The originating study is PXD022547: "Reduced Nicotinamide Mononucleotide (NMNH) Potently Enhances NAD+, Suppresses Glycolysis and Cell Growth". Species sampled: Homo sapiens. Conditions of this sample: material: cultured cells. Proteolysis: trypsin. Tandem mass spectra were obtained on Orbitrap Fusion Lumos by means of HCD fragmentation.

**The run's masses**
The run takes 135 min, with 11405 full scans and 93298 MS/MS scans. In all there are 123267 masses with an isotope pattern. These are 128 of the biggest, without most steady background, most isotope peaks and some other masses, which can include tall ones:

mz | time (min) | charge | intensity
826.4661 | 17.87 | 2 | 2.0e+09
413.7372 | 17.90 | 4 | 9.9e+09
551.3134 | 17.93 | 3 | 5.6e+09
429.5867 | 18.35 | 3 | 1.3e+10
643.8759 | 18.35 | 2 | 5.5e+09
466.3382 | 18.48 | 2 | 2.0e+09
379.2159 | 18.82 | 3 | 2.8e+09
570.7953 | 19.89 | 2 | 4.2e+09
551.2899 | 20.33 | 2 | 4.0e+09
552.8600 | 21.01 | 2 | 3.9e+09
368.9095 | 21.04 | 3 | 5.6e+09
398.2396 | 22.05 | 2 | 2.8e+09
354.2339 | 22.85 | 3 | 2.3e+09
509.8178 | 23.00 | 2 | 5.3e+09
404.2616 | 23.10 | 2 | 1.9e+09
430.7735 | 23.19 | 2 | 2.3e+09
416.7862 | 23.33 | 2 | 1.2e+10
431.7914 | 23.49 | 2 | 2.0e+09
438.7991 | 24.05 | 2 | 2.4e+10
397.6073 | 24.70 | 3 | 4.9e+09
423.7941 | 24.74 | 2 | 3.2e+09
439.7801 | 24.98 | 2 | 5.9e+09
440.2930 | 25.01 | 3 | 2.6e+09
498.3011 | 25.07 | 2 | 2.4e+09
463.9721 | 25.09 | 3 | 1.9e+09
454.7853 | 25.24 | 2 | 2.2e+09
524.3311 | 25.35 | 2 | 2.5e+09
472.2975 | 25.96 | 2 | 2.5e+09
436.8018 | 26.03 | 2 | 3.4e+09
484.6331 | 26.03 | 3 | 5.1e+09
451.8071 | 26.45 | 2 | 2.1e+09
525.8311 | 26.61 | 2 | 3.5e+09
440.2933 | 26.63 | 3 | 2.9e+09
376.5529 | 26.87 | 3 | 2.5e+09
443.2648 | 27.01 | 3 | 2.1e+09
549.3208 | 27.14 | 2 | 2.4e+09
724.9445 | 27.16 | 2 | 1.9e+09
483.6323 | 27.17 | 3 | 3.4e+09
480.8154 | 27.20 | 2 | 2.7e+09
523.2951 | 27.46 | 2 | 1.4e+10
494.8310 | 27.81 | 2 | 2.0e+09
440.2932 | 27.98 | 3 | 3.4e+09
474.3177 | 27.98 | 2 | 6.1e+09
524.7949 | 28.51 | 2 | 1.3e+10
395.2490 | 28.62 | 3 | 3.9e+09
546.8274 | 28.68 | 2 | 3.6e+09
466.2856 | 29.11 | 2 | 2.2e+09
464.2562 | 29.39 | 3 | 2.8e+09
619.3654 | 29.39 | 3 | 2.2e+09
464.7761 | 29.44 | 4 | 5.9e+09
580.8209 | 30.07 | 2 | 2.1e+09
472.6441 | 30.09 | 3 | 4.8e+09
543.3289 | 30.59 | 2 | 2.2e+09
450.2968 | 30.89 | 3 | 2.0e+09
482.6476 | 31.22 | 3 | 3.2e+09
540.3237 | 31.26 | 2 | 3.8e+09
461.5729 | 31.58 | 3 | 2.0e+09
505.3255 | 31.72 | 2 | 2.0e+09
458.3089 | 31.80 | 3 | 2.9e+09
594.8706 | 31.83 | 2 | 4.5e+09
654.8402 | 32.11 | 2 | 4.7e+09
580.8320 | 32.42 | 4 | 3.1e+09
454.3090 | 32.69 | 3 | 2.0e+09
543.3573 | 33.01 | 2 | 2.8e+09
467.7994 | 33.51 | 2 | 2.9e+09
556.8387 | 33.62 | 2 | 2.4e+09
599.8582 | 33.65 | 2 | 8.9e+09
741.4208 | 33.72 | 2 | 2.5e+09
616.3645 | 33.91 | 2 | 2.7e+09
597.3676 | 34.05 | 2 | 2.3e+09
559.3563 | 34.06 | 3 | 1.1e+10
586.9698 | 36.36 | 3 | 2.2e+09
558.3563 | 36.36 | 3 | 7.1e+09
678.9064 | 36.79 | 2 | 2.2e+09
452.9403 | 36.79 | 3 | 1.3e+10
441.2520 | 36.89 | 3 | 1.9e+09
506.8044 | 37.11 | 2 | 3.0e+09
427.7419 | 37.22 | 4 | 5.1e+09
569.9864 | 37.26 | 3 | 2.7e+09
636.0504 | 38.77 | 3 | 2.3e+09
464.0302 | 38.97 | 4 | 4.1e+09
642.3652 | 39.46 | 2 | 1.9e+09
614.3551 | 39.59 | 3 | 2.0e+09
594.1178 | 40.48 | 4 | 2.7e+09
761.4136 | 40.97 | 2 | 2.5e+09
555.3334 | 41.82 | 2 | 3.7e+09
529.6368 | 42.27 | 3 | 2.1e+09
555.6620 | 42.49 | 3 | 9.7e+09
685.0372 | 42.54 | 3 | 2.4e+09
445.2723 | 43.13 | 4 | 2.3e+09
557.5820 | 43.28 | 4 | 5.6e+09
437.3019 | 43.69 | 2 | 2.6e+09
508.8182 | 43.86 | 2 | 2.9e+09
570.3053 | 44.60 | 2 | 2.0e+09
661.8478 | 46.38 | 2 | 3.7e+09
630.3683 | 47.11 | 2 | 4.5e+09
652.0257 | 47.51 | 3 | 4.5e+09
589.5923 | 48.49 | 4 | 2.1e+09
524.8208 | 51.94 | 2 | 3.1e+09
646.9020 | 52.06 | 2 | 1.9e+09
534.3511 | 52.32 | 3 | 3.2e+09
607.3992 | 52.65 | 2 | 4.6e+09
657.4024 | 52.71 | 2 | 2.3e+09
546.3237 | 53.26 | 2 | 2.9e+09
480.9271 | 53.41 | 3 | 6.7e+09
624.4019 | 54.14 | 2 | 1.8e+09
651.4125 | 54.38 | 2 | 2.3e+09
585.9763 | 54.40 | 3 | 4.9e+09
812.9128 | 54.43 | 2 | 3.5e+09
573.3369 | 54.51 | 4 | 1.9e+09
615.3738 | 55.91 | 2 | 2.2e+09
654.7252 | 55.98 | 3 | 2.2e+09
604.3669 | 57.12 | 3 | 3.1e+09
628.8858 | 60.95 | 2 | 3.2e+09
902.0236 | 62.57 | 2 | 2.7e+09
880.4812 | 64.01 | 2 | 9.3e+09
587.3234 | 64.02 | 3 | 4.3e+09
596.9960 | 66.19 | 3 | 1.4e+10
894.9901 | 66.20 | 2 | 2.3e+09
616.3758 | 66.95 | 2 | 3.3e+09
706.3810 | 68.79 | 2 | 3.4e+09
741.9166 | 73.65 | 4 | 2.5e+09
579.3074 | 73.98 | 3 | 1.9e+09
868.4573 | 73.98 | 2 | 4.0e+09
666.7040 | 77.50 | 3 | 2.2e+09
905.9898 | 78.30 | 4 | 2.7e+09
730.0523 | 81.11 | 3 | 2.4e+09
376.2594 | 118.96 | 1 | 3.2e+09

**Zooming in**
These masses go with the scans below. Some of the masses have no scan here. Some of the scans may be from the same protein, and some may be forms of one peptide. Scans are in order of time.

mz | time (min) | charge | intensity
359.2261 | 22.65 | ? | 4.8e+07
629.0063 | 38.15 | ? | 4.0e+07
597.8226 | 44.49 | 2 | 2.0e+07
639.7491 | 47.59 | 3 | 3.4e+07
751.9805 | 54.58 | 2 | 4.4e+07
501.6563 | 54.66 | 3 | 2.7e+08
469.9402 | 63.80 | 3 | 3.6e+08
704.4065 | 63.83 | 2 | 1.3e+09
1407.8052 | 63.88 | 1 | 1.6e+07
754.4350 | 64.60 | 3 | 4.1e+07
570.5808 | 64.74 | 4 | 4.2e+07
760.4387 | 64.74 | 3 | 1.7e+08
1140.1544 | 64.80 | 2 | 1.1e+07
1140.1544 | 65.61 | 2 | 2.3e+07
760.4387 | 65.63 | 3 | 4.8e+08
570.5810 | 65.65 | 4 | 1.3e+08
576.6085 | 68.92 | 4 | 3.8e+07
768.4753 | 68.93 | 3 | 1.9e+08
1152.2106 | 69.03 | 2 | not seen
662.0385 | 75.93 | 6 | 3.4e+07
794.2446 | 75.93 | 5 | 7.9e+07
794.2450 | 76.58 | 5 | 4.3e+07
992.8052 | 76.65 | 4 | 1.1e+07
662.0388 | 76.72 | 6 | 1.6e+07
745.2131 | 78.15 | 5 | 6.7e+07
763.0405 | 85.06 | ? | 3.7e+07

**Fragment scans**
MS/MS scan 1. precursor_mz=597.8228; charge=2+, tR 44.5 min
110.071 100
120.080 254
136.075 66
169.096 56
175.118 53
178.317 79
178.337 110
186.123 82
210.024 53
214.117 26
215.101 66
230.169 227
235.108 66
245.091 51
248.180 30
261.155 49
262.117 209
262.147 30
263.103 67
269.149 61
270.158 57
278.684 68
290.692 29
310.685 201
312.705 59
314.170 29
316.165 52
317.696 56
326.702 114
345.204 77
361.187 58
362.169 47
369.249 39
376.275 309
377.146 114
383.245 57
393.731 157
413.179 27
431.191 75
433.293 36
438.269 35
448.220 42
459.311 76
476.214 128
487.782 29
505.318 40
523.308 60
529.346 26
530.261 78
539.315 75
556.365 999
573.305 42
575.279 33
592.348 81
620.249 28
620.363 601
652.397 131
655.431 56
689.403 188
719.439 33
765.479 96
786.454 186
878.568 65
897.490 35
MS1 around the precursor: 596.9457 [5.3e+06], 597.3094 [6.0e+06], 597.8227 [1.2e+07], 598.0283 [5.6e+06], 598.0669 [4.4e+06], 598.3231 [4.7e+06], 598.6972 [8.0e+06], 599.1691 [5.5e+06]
Assignments: 556.365 = y3-CH4SO, 620.363 = y3, 376.275 = y1, 120.080 = imm(F), 230.169 = tag ion, 476.214 = b4, 377.146 = int DFN, 459.311 = y2-CH4SO, 215.101 = b2, 523.308 = y2, 361.187 = int FNV, 655.431 = y4-CH4SO, 362.169 = b3, 448.220 = a4, 575.279 = b5, 719.439 = y4
Proposed sequence: VDFNVPM[Oxidation]K[TMT6plex]
Est. probability: 0.99
From: Phosphoglycerate kinase 1 (PGK1, P00558) (or a close relative)

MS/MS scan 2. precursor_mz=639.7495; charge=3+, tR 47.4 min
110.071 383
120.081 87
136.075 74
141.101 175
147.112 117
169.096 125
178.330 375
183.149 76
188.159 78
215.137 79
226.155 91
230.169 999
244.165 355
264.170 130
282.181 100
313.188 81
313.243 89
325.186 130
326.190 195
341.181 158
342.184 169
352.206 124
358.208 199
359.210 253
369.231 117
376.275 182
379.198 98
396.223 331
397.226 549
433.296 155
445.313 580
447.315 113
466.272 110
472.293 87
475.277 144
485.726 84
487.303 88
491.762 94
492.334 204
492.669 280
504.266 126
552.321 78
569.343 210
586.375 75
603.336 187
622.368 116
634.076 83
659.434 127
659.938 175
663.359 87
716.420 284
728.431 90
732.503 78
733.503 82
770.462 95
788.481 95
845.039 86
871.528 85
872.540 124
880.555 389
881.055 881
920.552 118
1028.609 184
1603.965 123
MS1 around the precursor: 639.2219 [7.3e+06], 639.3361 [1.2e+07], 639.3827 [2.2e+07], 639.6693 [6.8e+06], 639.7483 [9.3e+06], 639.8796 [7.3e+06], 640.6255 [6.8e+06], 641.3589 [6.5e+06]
Assignments: 230.169 = tag ion, 445.313 = y4++, 1028.609 = b7, 376.275 = y1, 433.296 = y2, 634.076 = prec-NH3+++, 215.137 = b2
Proposed sequence: LTLDK[TMT6plex]LDVK[TMT6plex]GK[TMT6plex]
Est. probability: 0.45
From: Phosphoglycerate kinase 1 (PGK1, P00558), if the peptide is right

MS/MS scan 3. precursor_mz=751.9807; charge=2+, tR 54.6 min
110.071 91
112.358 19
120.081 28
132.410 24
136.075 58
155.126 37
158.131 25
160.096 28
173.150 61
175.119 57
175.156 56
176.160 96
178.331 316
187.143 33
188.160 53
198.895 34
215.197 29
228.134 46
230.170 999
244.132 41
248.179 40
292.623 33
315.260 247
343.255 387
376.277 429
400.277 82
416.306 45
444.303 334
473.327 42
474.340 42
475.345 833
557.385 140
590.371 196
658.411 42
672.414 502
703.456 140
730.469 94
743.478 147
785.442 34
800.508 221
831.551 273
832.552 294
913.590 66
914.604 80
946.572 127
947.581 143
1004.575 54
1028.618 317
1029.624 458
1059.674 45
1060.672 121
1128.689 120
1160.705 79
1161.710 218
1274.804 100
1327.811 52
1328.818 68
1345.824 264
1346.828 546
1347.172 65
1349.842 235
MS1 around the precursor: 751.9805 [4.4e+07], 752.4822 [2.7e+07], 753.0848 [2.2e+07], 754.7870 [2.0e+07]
Assignments: 230.170 = tag ion, 475.345 = y2, 376.277 = y1, 1028.618 = b7, 800.508 = b5, 590.371 = y3, 703.456 = y4, 913.590 = b6, 187.143 = a2
Proposed sequence: LTLDK[TMT6plex]LDVK[TMT6plex]
Est. probability: 0.98
From: Phosphoglycerate kinase 1 (PGK1, P00558)

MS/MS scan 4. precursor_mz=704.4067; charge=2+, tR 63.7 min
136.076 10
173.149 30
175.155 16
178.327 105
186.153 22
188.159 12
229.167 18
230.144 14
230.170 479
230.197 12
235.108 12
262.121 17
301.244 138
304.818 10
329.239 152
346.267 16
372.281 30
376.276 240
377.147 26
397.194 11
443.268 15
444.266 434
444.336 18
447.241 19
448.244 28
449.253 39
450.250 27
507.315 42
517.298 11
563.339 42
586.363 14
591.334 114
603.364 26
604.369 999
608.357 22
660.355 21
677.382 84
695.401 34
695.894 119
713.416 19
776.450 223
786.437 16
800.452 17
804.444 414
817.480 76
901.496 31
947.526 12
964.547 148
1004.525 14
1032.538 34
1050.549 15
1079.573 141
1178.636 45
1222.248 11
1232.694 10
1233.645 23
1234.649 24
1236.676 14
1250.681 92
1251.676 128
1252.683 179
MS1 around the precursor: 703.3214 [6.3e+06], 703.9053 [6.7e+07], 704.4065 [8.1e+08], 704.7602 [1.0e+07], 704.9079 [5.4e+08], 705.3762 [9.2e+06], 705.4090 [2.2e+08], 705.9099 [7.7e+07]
Assignments: 604.369 = y3, 230.170 = tag ion, 444.266 = b2, 804.444 = b5, 376.276 = y1, 776.450 = a5, 329.239 = b1, 964.547 = y6, 1079.573 = y7, 301.244 = a1, 695.894 = prec-NH3++, 591.334 = b3, 817.480 = y5, 563.339 = a3, 507.315 = y2, 1032.538 = b7, 695.401 = prec-H2O++, 901.496 = b6, 377.147 = int DFN, 800.452 = y5-NH3, 262.121 = int FN, 786.437 = b5-H2O, 947.526 = y6-NH3
Proposed sequence: [TMT6plex]-VDFNVPMK[TMT6plex]
Est. probability: 0.99
From: Phosphoglycerate kinase 1 (PGK1, P00558) (or a close relative)

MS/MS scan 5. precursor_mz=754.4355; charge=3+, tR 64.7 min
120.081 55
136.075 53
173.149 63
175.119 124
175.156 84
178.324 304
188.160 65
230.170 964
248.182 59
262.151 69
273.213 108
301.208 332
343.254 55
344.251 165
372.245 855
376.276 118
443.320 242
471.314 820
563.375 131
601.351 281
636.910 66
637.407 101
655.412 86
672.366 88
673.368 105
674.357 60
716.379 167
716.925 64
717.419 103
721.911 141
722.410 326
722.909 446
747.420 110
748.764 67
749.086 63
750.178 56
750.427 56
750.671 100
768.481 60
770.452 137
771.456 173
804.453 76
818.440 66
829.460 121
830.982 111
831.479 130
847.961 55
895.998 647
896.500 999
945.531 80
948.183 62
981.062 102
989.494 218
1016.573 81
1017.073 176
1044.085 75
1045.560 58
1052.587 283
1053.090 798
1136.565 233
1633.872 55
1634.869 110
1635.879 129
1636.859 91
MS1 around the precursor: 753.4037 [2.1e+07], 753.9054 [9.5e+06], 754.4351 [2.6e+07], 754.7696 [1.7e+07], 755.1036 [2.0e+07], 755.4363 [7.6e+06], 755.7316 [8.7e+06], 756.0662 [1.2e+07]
Assignments: 896.500 = y12++ iso1, 230.170 = tag ion, 372.245 = b2, 471.314 = b3, 895.998 = y12++, 301.208 = b1, 601.351 = y4, 443.320 = a3, 1136.565 = y8, 989.494 = y7, 716.379 = y5, 344.251 = a2, 563.375 = b7++, 831.479 = b11++ iso1, 829.460 = y6, 376.276 = y1, 830.982 = b11++, 747.420 = y9++, 273.213 = a1, 637.407 = b8++ iso1, 945.531 = y13++, 748.764 = prec-NH3+++, 636.910 = b8++, 716.925 = b9++, 768.481 = b6, 120.081 = imm(F)
Proposed sequence: [TMT6plex]-AAVPSIK[TMT6plex]FC[Carbamidomethyl]LDN[Ammonia-loss]GAK[TMT6plex]
Est. probability: 0.70
From: Phosphoglycerate kinase 1 (PGK1, P00558), if the peptide is right

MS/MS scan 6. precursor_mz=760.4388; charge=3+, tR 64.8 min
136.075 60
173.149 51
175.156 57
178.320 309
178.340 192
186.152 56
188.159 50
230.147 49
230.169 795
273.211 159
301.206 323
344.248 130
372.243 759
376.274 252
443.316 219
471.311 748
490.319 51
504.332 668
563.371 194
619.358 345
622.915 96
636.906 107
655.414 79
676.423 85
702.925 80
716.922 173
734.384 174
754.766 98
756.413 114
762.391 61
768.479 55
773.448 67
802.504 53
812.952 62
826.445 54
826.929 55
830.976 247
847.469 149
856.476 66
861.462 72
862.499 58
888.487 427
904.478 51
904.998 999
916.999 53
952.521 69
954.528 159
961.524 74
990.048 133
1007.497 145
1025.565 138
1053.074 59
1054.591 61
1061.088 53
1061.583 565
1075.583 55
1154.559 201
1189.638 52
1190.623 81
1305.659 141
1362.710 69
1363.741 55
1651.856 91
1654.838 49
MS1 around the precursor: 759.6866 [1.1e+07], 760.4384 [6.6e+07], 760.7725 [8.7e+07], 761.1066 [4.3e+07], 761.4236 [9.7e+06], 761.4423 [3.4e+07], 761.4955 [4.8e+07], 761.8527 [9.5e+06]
Assignments: 904.998 = y12++, 230.169 = tag ion, 372.243 = b2, 471.311 = b3, 504.332 = y3, 888.487 = b12++, 619.358 = y4, 301.206 = b1, 376.274 = y1, 830.976 = b11++, 443.316 = a3, 1154.559 = y8, 563.371 = b7++, 734.384 = y5, 716.922 = b9++, 954.528 = y13++, 273.211 = a1, 847.469 = y6, 1007.497 = y7, 990.048 = y14++, 344.248 = a2, 756.413 = y9++, 636.906 = b8++, 754.766 = prec-NH3+++, 952.521 = b14++, 856.476 = y11++, 812.952 = y10++, 768.479 = b6, 916.999 = b13++
Proposed sequence: [TMT6plex]-AAVPSIK[TMT6plex]FC[Carbamidomethyl]LDN[Deamidated]GAK[TMT6plex]
Est. probability: 0.99
From: Phosphoglycerate kinase 1 (PGK1, P00558)

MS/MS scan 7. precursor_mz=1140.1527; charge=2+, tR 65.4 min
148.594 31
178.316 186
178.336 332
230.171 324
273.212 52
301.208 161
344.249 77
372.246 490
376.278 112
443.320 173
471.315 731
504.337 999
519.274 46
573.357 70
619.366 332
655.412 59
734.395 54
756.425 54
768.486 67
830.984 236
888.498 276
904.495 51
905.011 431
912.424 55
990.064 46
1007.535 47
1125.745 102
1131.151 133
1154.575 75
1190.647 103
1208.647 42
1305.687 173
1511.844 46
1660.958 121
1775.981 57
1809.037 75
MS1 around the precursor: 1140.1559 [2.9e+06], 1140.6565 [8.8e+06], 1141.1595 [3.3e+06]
The same neutral mass as scan 6, in a different charge state. Recurring here: scan 6's y1, y3, y4, y5, y8, y9++, y12++ and y14++.
Assignments: 504.337 = y3, 471.315 = b3, 372.246 = b2, 905.011 = y12++, 619.366 = y4, 230.171 = tag ion, 888.498 = b12++, 830.984 = b11++, 443.320 = a3, 301.208 = b1, 1131.151 = prec-H2O++, 1660.958 = b11, 376.278 = y1, 1125.745 = b7, 344.249 = a2, 1154.575 = y8, 768.486 = b6, 1775.981 = b12, 756.425 = y9++, 734.395 = y5, 273.212 = a1, 990.064 = y14++, 1511.844 = y9
Proposed sequence: [TMT6plex]-AAVPSIK[TMT6plex]FC[Carbamidomethyl]LDN[Deamidated]GAK[TMT6plex]
Est. probability: 0.99
From: Phosphoglycerate kinase 1 (PGK1, P00558)

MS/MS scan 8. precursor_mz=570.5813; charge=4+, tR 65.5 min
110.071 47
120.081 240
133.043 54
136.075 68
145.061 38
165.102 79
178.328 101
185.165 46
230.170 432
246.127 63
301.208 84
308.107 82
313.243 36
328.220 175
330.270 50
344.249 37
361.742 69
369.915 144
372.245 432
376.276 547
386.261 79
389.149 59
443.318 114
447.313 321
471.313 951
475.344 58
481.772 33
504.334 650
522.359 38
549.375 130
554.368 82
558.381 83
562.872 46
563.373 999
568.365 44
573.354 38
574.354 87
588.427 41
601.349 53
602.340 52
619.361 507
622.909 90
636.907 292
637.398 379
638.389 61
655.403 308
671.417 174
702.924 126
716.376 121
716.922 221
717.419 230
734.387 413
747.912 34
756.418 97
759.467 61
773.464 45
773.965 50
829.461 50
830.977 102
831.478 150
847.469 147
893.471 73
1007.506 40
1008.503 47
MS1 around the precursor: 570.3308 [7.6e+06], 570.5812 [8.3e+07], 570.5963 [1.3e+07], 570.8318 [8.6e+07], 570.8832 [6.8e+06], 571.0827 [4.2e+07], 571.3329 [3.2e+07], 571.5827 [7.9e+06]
Same neutral mass as scan 6, at another charge. Shared peaks include that scan's b11++, y1, y3, y4, y5, y6, y7 and y9++.
Assignments: 563.373 = b7++, 471.313 = b3, 504.334 = y3, 376.276 = y1, 619.361 = y4, 230.170 = tag ion, 372.245 = b2, 734.387 = y5, 447.313 = y2, 655.403 = b5, 636.907 = b8++, 120.081 = imm(F), 717.419 = b9++ iso1, 716.922 = b9++, 831.478 = b11++ iso1, 847.469 = y6, 716.376 = y5-H2O, 443.318 = a3, 830.977 = b11++, 756.418 = y9++, 301.208 = b1, 558.381 = int SIK[TMT6plex], 554.368 = b7-H2O++, 308.107 = int FC[Carbamidomethyl], 389.149 = int C[Carbamidomethyl]LD, 133.043 = imm(C(cam)), 601.349 = y4-H2O, 602.340 = y4-NH3, 773.965 = b10++ iso1, 829.461 = y6-H2O, 1008.503 = y7 iso1, 773.464 = b10++, 568.365 = b4, 1007.506 = y7, 344.249 = a2, 747.912 = y9-NH3++
Proposed sequence: [TMT6plex]-AAVPSIK[TMT6plex]FC[Carbamidomethyl]LDN[Deamidated]GAK[TMT6plex]
Est. probability: 0.99
From: Phosphoglycerate kinase 1 (PGK1, P00558)

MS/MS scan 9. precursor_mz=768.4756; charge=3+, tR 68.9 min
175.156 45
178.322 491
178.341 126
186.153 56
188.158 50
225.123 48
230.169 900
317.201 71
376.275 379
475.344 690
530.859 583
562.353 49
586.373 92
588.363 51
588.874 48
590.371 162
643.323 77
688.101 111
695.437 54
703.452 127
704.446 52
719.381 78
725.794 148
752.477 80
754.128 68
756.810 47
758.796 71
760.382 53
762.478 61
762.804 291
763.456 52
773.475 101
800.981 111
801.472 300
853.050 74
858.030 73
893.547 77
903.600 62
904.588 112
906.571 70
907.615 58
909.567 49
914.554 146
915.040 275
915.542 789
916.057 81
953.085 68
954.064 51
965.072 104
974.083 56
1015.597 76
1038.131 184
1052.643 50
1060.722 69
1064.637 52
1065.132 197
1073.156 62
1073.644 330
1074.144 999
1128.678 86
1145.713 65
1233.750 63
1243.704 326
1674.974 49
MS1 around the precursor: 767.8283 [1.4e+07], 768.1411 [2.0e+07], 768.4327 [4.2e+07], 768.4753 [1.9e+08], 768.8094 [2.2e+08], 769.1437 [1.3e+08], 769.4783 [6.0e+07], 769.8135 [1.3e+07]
Against scan 3, this peptide measures about 800.46 Da heavier. The peaks in common include that scan's y1, y2, y3 and y4.
Assignments: 230.169 = tag ion, 475.344 = y2, 530.859 = y5++, 376.275 = y1, 1243.704 = b9, 801.472 = b5, 762.804 = prec-NH3+++, 915.040 = b12++, 590.371 = y3, 914.554 = b6, 703.452 = y4, 800.981 = b10++, 773.475 = a5, 586.373 = int LDK[TMT6plex], 1128.678 = b8, 1015.597 = b7, 1060.722 = y5, 762.478 = prec-H2O+++, 695.437 = y8++, 225.123 = b2-H2O
Proposed sequence: [Acetyl]-SLSNK[TMT6plex]LTLDK[TMT6plex]LDVK[TMT6plex]
Est. probability: 0.99
From: Phosphoglycerate kinase 1 (PGK1, P00558)

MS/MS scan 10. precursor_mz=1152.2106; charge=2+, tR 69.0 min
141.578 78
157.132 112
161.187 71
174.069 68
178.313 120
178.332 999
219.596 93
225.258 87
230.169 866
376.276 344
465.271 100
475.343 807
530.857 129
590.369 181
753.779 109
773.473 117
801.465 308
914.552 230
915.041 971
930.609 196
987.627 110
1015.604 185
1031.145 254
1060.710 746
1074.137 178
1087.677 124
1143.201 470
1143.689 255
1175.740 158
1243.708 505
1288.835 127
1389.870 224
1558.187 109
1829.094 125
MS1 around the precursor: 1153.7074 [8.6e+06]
Same neutral mass as scan 9, in a different charge state and at about the same time. The peaks in common include that scan's b6, b7, b9, b12++, y1, y2, y3 and y5.
Assignments: 915.041 = b12++, 230.169 = tag ion, 475.343 = y2, 1060.710 = y5, 1243.708 = b9, 1143.201 = prec-H2O++, 376.276 = y1, 801.465 = b5, 1143.689 = prec-NH3++, 1031.145 = y12++, 914.552 = b6, 1389.870 = y8, 930.609 = y10++, 1015.604 = b7, 590.369 = y3, 1175.740 = y6, 1288.835 = y7, 1829.094 = b12, 1087.677 = y13++, 773.473 = a5, 987.627 = y11++
Proposed sequence: [Acetyl]-SLSNK[TMT6plex]LTLDK[TMT6plex]LDVK[TMT6plex]
Est. probability: 0.99
From: Phosphoglycerate kinase 1 (PGK1, P00558)

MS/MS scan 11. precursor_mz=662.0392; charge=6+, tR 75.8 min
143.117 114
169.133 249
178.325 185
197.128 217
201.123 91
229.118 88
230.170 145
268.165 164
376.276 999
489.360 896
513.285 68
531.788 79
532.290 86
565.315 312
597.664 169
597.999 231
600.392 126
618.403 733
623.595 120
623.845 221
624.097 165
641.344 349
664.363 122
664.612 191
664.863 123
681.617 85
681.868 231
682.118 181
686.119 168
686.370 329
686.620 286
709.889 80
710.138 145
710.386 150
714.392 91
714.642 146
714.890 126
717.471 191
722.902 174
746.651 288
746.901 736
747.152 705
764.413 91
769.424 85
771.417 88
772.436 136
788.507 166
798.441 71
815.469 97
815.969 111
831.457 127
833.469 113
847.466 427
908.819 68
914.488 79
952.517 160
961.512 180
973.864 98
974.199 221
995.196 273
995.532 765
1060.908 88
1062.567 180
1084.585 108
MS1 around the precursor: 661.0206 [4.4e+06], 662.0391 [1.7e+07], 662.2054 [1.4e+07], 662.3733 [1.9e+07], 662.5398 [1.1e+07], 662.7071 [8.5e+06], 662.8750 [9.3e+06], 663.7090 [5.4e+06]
Assignments: 376.276 = y1, 489.360 = y2, 995.532 = b23+++ iso1, 618.403 = y3, 847.466 = b14++, 641.344 = b16+++, 565.315 = b14+++, 995.196 = b23+++, 597.999 = b15+++ iso1, 717.471 = y4, 961.512 = b16++, 597.664 = b15+++, 788.507 = y5, 268.165 = int PVA, 230.170 = tag ion, 600.392 = y3-H2O, 532.290 = b13+++, 769.424 = b12++, 914.488 = b21+++, 798.441 = int PMPDK[TMT6plex], 513.285 = b12+++
Proposed sequence: [TMT6plex]-SVVLM[Oxidation]SHLGRPDGVPMPDK[TMT6plex]YSLEPVAVELK[TMT6plex]
Est. probability: 0.90
From: Phosphoglycerate kinase 1 (PGK1, P00558)

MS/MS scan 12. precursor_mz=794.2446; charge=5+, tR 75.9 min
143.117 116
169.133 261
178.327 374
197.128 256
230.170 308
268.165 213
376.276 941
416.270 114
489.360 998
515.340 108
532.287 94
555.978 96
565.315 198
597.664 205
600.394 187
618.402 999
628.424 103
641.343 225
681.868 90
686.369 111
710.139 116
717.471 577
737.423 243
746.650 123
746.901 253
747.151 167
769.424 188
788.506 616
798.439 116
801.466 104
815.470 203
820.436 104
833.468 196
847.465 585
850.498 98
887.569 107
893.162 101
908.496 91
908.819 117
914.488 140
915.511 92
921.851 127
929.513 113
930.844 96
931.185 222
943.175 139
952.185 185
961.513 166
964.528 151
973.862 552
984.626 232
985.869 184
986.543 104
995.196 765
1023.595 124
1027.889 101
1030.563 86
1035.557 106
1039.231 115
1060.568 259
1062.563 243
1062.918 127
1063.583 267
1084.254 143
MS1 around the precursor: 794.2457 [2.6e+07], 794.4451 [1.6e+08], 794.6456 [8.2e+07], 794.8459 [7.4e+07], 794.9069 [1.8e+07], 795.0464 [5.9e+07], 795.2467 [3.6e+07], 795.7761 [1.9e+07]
The same neutral mass as scan 11, in a different charge state and at about the same time. Shared peaks include that scan's b16+++, b21+++, b23+++, y1, y2, y3, y4 and y5.
Assignments: 618.402 = y3, 489.360 = y2, 376.276 = y1, 995.196 = b23+++, 788.506 = y5, 847.465 = b14++, 717.471 = y4, 230.170 = tag ion, 169.133 = int VP-CO, 1060.568 = b25+++, 197.128 = int VP, 984.626 = y7, 641.343 = b16+++, 268.165 = int PVA, 597.664 = b15+++, 565.315 = b14+++, 769.424 = b12++, 600.394 = y3-H2O, 952.185 = b22+++, 961.513 = b16++, 1084.254 = b26+++, 914.488 = b21+++, 1023.595 = y14++, 798.439 = int PMPDK[TMT6plex], 416.270 = b2, 515.340 = b3, 887.569 = y6, 820.436 = int PDK[TMT6plex]YS, 628.424 = b4, 532.287 = b13+++
Proposed sequence: [TMT6plex]-SVVLM[Oxidation]SHLGRPDGVPMPDK[TMT6plex]YSLEPVAVELK[TMT6plex]
Est. probability: 0.99
From: Phosphoglycerate kinase 1 (PGK1, P00558)

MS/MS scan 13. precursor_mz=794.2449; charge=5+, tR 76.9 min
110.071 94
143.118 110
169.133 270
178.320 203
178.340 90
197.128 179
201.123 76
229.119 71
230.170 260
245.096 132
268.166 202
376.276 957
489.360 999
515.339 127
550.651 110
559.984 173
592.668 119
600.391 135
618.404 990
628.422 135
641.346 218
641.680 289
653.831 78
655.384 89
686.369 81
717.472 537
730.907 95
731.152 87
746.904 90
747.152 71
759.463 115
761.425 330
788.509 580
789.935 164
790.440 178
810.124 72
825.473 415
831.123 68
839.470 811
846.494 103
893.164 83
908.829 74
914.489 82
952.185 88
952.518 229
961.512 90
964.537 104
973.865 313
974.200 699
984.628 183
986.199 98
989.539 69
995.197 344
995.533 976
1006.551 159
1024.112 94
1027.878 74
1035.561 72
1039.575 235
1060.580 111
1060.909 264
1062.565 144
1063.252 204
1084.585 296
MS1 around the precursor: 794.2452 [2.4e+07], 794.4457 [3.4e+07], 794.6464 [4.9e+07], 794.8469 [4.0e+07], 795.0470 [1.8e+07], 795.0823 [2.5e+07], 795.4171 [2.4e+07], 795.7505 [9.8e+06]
The same precursor as scan 12. A modification may sit on another residue here, which would move the fragments between the two sites. The peaks in common include scan 12's b23+++, b25+++, y1, y2, y3, y4, y5 and y7.
Assignments: 489.360 = y2, 618.404 = y3, 995.533 = b23+++ iso1, 376.276 = y1, 839.470 = b14++, 788.509 = y5, 717.472 = y4, 995.197 = b23+++, 761.425 = b12++, 641.680 = b16+++ iso1, 169.133 = int VP-CO, 1060.909 = b25+++ iso1, 230.170 = tag ion, 952.518 = b22+++ iso1, 641.346 = b16+++, 268.166 = int PVA, 984.628 = y7, 197.128 = int VP, 790.440 = b13++ iso1, 559.984 = b14+++, 789.935 = b13++, 628.422 = b4, 600.391 = y3-H2O, 245.096 = int PM[Oxidation], 515.339 = b3, 759.463 = b5, 1060.580 = b25+++, 846.494 = b6, 110.071 = imm(H), 961.512 = b16++, 655.384 = b10++, 952.185 = b22+++, 914.489 = b21+++, 201.123 = int SL, 229.119 = int VE, 831.123 = b19+++
Proposed sequence: [TMT6plex]-SVVLMSHLGRPDGVPM[Oxidation]PDK[TMT6plex]YSLEPVAVELK[TMT6plex]
Est. probability: 0.99
From: Phosphoglycerate kinase 1 (PGK1, P00558)

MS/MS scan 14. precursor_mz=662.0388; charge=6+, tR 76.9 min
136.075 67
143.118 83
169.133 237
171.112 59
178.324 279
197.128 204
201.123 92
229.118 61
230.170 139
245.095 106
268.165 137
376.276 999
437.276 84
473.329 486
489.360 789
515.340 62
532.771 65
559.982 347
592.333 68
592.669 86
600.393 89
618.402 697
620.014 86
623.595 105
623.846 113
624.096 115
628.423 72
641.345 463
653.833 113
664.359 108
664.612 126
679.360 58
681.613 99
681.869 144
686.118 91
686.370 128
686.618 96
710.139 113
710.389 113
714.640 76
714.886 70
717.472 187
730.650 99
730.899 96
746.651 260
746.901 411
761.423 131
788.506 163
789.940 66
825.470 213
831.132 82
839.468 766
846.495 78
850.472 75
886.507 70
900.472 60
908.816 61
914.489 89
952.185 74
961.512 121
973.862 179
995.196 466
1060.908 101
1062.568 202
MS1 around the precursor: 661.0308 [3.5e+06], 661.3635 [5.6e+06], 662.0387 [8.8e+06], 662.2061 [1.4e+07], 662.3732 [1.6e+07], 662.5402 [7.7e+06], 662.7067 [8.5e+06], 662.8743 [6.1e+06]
The same neutral mass as scan 13, in a different charge state and at about the same time. Shared peaks include scan 13's b21+++, b22+++, b23+++, y1, y2, y3, y4 and y5.
Assignments: 376.276 = y1, 489.360 = y2, 839.468 = b14++, 618.402 = y3, 995.196 = b23+++, 641.345 = b16+++, 559.982 = b14+++, 169.133 = int VP-CO, 197.128 = int VP, 717.472 = y4, 788.506 = y5, 230.170 = tag ion, 268.165 = int PVA, 761.423 = b12++, 961.512 = b16++, 245.095 = int PM[Oxidation], 201.123 = int SL, 600.393 = y3-H2O, 914.489 = b21+++, 592.669 = b15+++ iso1, 143.118 = int LG-CO, 831.132 = b19+++, 846.495 = b6, 952.185 = b22+++, 628.423 = b4, 592.333 = b15+++, 136.075 = imm(Y), 789.940 = b13++, 515.340 = b3, 229.118 = int VE, 171.112 = int LG
Proposed sequence: [TMT6plex]-SVVLMSHLGRPDGVPM[Oxidation]PDK[TMT6plex]YSLEPVAVELK[TMT6plex]
Est. probability: 0.99
From: Phosphoglycerate kinase 1 (PGK1, P00558)

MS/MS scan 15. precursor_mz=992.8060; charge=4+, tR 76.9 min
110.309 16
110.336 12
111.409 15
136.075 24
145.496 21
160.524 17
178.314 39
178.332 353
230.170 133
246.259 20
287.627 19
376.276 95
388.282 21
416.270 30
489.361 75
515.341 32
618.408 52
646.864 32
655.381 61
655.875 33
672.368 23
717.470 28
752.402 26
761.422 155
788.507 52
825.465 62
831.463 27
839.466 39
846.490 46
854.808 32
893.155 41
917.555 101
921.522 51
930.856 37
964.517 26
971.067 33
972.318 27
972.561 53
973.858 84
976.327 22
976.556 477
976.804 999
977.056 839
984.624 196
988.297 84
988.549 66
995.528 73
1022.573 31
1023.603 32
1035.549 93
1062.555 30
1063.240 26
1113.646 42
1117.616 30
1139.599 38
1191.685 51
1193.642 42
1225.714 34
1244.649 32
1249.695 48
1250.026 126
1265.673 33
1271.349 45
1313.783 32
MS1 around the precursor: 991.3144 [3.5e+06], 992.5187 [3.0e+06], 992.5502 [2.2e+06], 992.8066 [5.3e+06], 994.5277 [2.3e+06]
Assignments: 976.804 = prec-CH4SO++++ iso1, 977.056 = prec-CH4SO++++ iso2, 976.556 = prec-CH4SO++++, 984.624 = y7, 761.422 = b12++, 230.170 = tag ion, 917.555 = y12++, 376.276 = y1, 988.297 = prec-NH3++++, 489.361 = y2, 988.549 = prec-NH3++++ iso1, 655.381 = b10++, 618.408 = y3, 788.507 = y5, 846.490 = b6, 839.466 = b14++, 646.864 = b10-NH3++, 1313.783 = y10, 1023.603 = y14++, 515.341 = b3, 416.270 = b2, 717.470 = y4, 136.075 = imm(Y), 388.282 = a2
Proposed sequence: [TMT6plex]-SVVLMSHLGRPDGVPM[Oxidation]PDK[TMT6plex]YSLEPVAVELK[TMT6plex] isolated at M+1
Est. probability: 0.95
From: Phosphoglycerate kinase 1 (PGK1, P00558)

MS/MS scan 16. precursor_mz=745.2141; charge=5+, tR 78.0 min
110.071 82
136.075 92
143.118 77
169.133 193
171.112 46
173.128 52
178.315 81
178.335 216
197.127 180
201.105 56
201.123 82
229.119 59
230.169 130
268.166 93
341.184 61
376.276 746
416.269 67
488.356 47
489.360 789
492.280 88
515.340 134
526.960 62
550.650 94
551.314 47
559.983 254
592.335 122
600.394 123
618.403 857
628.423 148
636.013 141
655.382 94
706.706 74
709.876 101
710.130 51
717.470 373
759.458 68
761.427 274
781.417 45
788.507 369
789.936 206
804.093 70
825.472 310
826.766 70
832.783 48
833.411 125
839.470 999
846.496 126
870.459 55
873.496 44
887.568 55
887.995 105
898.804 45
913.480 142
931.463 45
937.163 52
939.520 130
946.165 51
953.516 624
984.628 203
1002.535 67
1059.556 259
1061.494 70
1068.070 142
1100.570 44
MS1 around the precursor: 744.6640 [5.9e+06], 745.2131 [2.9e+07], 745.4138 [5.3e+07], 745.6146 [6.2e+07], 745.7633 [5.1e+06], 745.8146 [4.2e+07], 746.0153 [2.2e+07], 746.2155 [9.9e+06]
Against scan 12, the neutral mass is about 245.15 Da lighter. Shared peaks include scan 12's y1, y2, y3, y4, y5, y6 and y7. Moved by the same mass, divided by the ion's charge: scan 12's b22+++ to 870.459, b23+++ to 913.480, b26+++ to 1002.535.
Assignments: 618.403 = y3, 489.360 = y2, 376.276 = y1, 717.470 = y4, 788.507 = y5, 984.628 = y7, 913.480 = b23+++, 230.169 = tag ion, 600.394 = y3-H2O, 268.166 = b3-H2O, 136.075 = imm(Y), 110.071 = imm(H), 1002.535 = b26+++, 870.459 = b22+++, 887.568 = y6
Proposed sequence: SVVLMSHLGRPDGVPMPDK[TMT6plex]YSLEPVAVELK[TMT6plex]
Est. probability: 0.90
From: Phosphoglycerate kinase 1 (PGK1, P00558)

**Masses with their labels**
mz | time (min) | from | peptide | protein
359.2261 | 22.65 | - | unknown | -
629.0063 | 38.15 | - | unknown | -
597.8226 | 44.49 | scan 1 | VDFNVPM[Oxidation]K[TMT6plex] | PGK1 (or a close relative)
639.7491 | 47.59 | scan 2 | LTLDK[TMT6plex]LDVK[TMT6plex]GK[TMT6plex] (only a guess) | PGK1, if the peptide is right
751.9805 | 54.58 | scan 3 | LTLDK[TMT6plex]LDVK[TMT6plex] | PGK1
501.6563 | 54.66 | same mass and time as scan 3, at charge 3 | LTLDK[TMT6plex]LDVK[TMT6plex] | PGK1
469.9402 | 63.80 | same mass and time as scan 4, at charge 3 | [TMT6plex]-VDFNVPMK[TMT6plex] | PGK1 (or a close relative)
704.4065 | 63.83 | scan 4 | [TMT6plex]-VDFNVPMK[TMT6plex] | PGK1 (or a close relative)
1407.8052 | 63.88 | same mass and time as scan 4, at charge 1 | [TMT6plex]-VDFNVPMK[TMT6plex] | PGK1 (or a close relative)
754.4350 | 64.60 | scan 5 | [TMT6plex]-AAVPSIK[TMT6plex]FC[Carbamidomethyl]LDN[Ammonia-loss]GAK[TMT6plex] (uncertain) | PGK1, if the peptide is right
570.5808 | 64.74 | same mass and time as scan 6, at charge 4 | [TMT6plex]-AAVPSIK[TMT6plex]FC[Carbamidomethyl]LDN[Deamidated]GAK[TMT6plex] | PGK1
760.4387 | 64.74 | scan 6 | [TMT6plex]-AAVPSIK[TMT6plex]FC[Carbamidomethyl]LDN[Deamidated]GAK[TMT6plex] | PGK1
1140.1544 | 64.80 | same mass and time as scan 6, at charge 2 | [TMT6plex]-AAVPSIK[TMT6plex]FC[Carbamidomethyl]LDN[Deamidated]GAK[TMT6plex] | PGK1
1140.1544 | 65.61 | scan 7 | [TMT6plex]-AAVPSIK[TMT6plex]FC[Carbamidomethyl]LDN[Deamidated]GAK[TMT6plex] | PGK1
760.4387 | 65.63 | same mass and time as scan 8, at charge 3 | [TMT6plex]-AAVPSIK[TMT6plex]FC[Carbamidomethyl]LDN[Deamidated]GAK[TMT6plex] | PGK1
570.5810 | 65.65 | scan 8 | [TMT6plex]-AAVPSIK[TMT6plex]FC[Carbamidomethyl]LDN[Deamidated]GAK[TMT6plex] | PGK1
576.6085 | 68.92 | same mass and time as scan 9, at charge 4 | [Acetyl]-SLSNK[TMT6plex]LTLDK[TMT6plex]LDVK[TMT6plex] | PGK1
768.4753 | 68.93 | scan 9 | [Acetyl]-SLSNK[TMT6plex]LTLDK[TMT6plex]LDVK[TMT6plex] | PGK1
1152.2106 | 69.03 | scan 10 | [Acetyl]-SLSNK[TMT6plex]LTLDK[TMT6plex]LDVK[TMT6plex] | PGK1
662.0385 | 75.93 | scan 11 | [TMT6plex]-SVVLM[Oxidation]SHLGRPDGVPMPDK[TMT6plex]YSLEPVAVELK[TMT6plex] | PGK1
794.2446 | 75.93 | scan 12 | [TMT6plex]-SVVLM[Oxidation]SHLGRPDGVPMPDK[TMT6plex]YSLEPVAVELK[TMT6plex] | PGK1
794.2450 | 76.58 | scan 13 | [TMT6plex]-SVVLMSHLGRPDGVPM[Oxidation]PDK[TMT6plex]YSLEPVAVELK[TMT6plex] | PGK1
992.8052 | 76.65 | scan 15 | [TMT6plex]-SVVLMSHLGRPDGVPM[Oxidation]PDK[TMT6plex]YSLEPVAVELK[TMT6plex] isolated at M+1 | PGK1
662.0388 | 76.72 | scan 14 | [TMT6plex]-SVVLMSHLGRPDGVPM[Oxidation]PDK[TMT6plex]YSLEPVAVELK[TMT6plex] | PGK1
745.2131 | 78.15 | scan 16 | SVVLMSHLGRPDGVPMPDK[TMT6plex]YSLEPVAVELK[TMT6plex] | PGK1
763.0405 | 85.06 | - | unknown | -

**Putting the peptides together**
- Scans 1, 3, 4, 6, 7, 8, 9, 10, 11, 12, 13, 14, 15 and 16: 5 peptides of Phosphoglycerate kinase 1 (PGK1, P00558). These scans cover residues 2-15, 23-30 and 42-86 of its 417 residues. 1 of the peptides could also come from a close relative. Scans 2 and 5 may belong here too.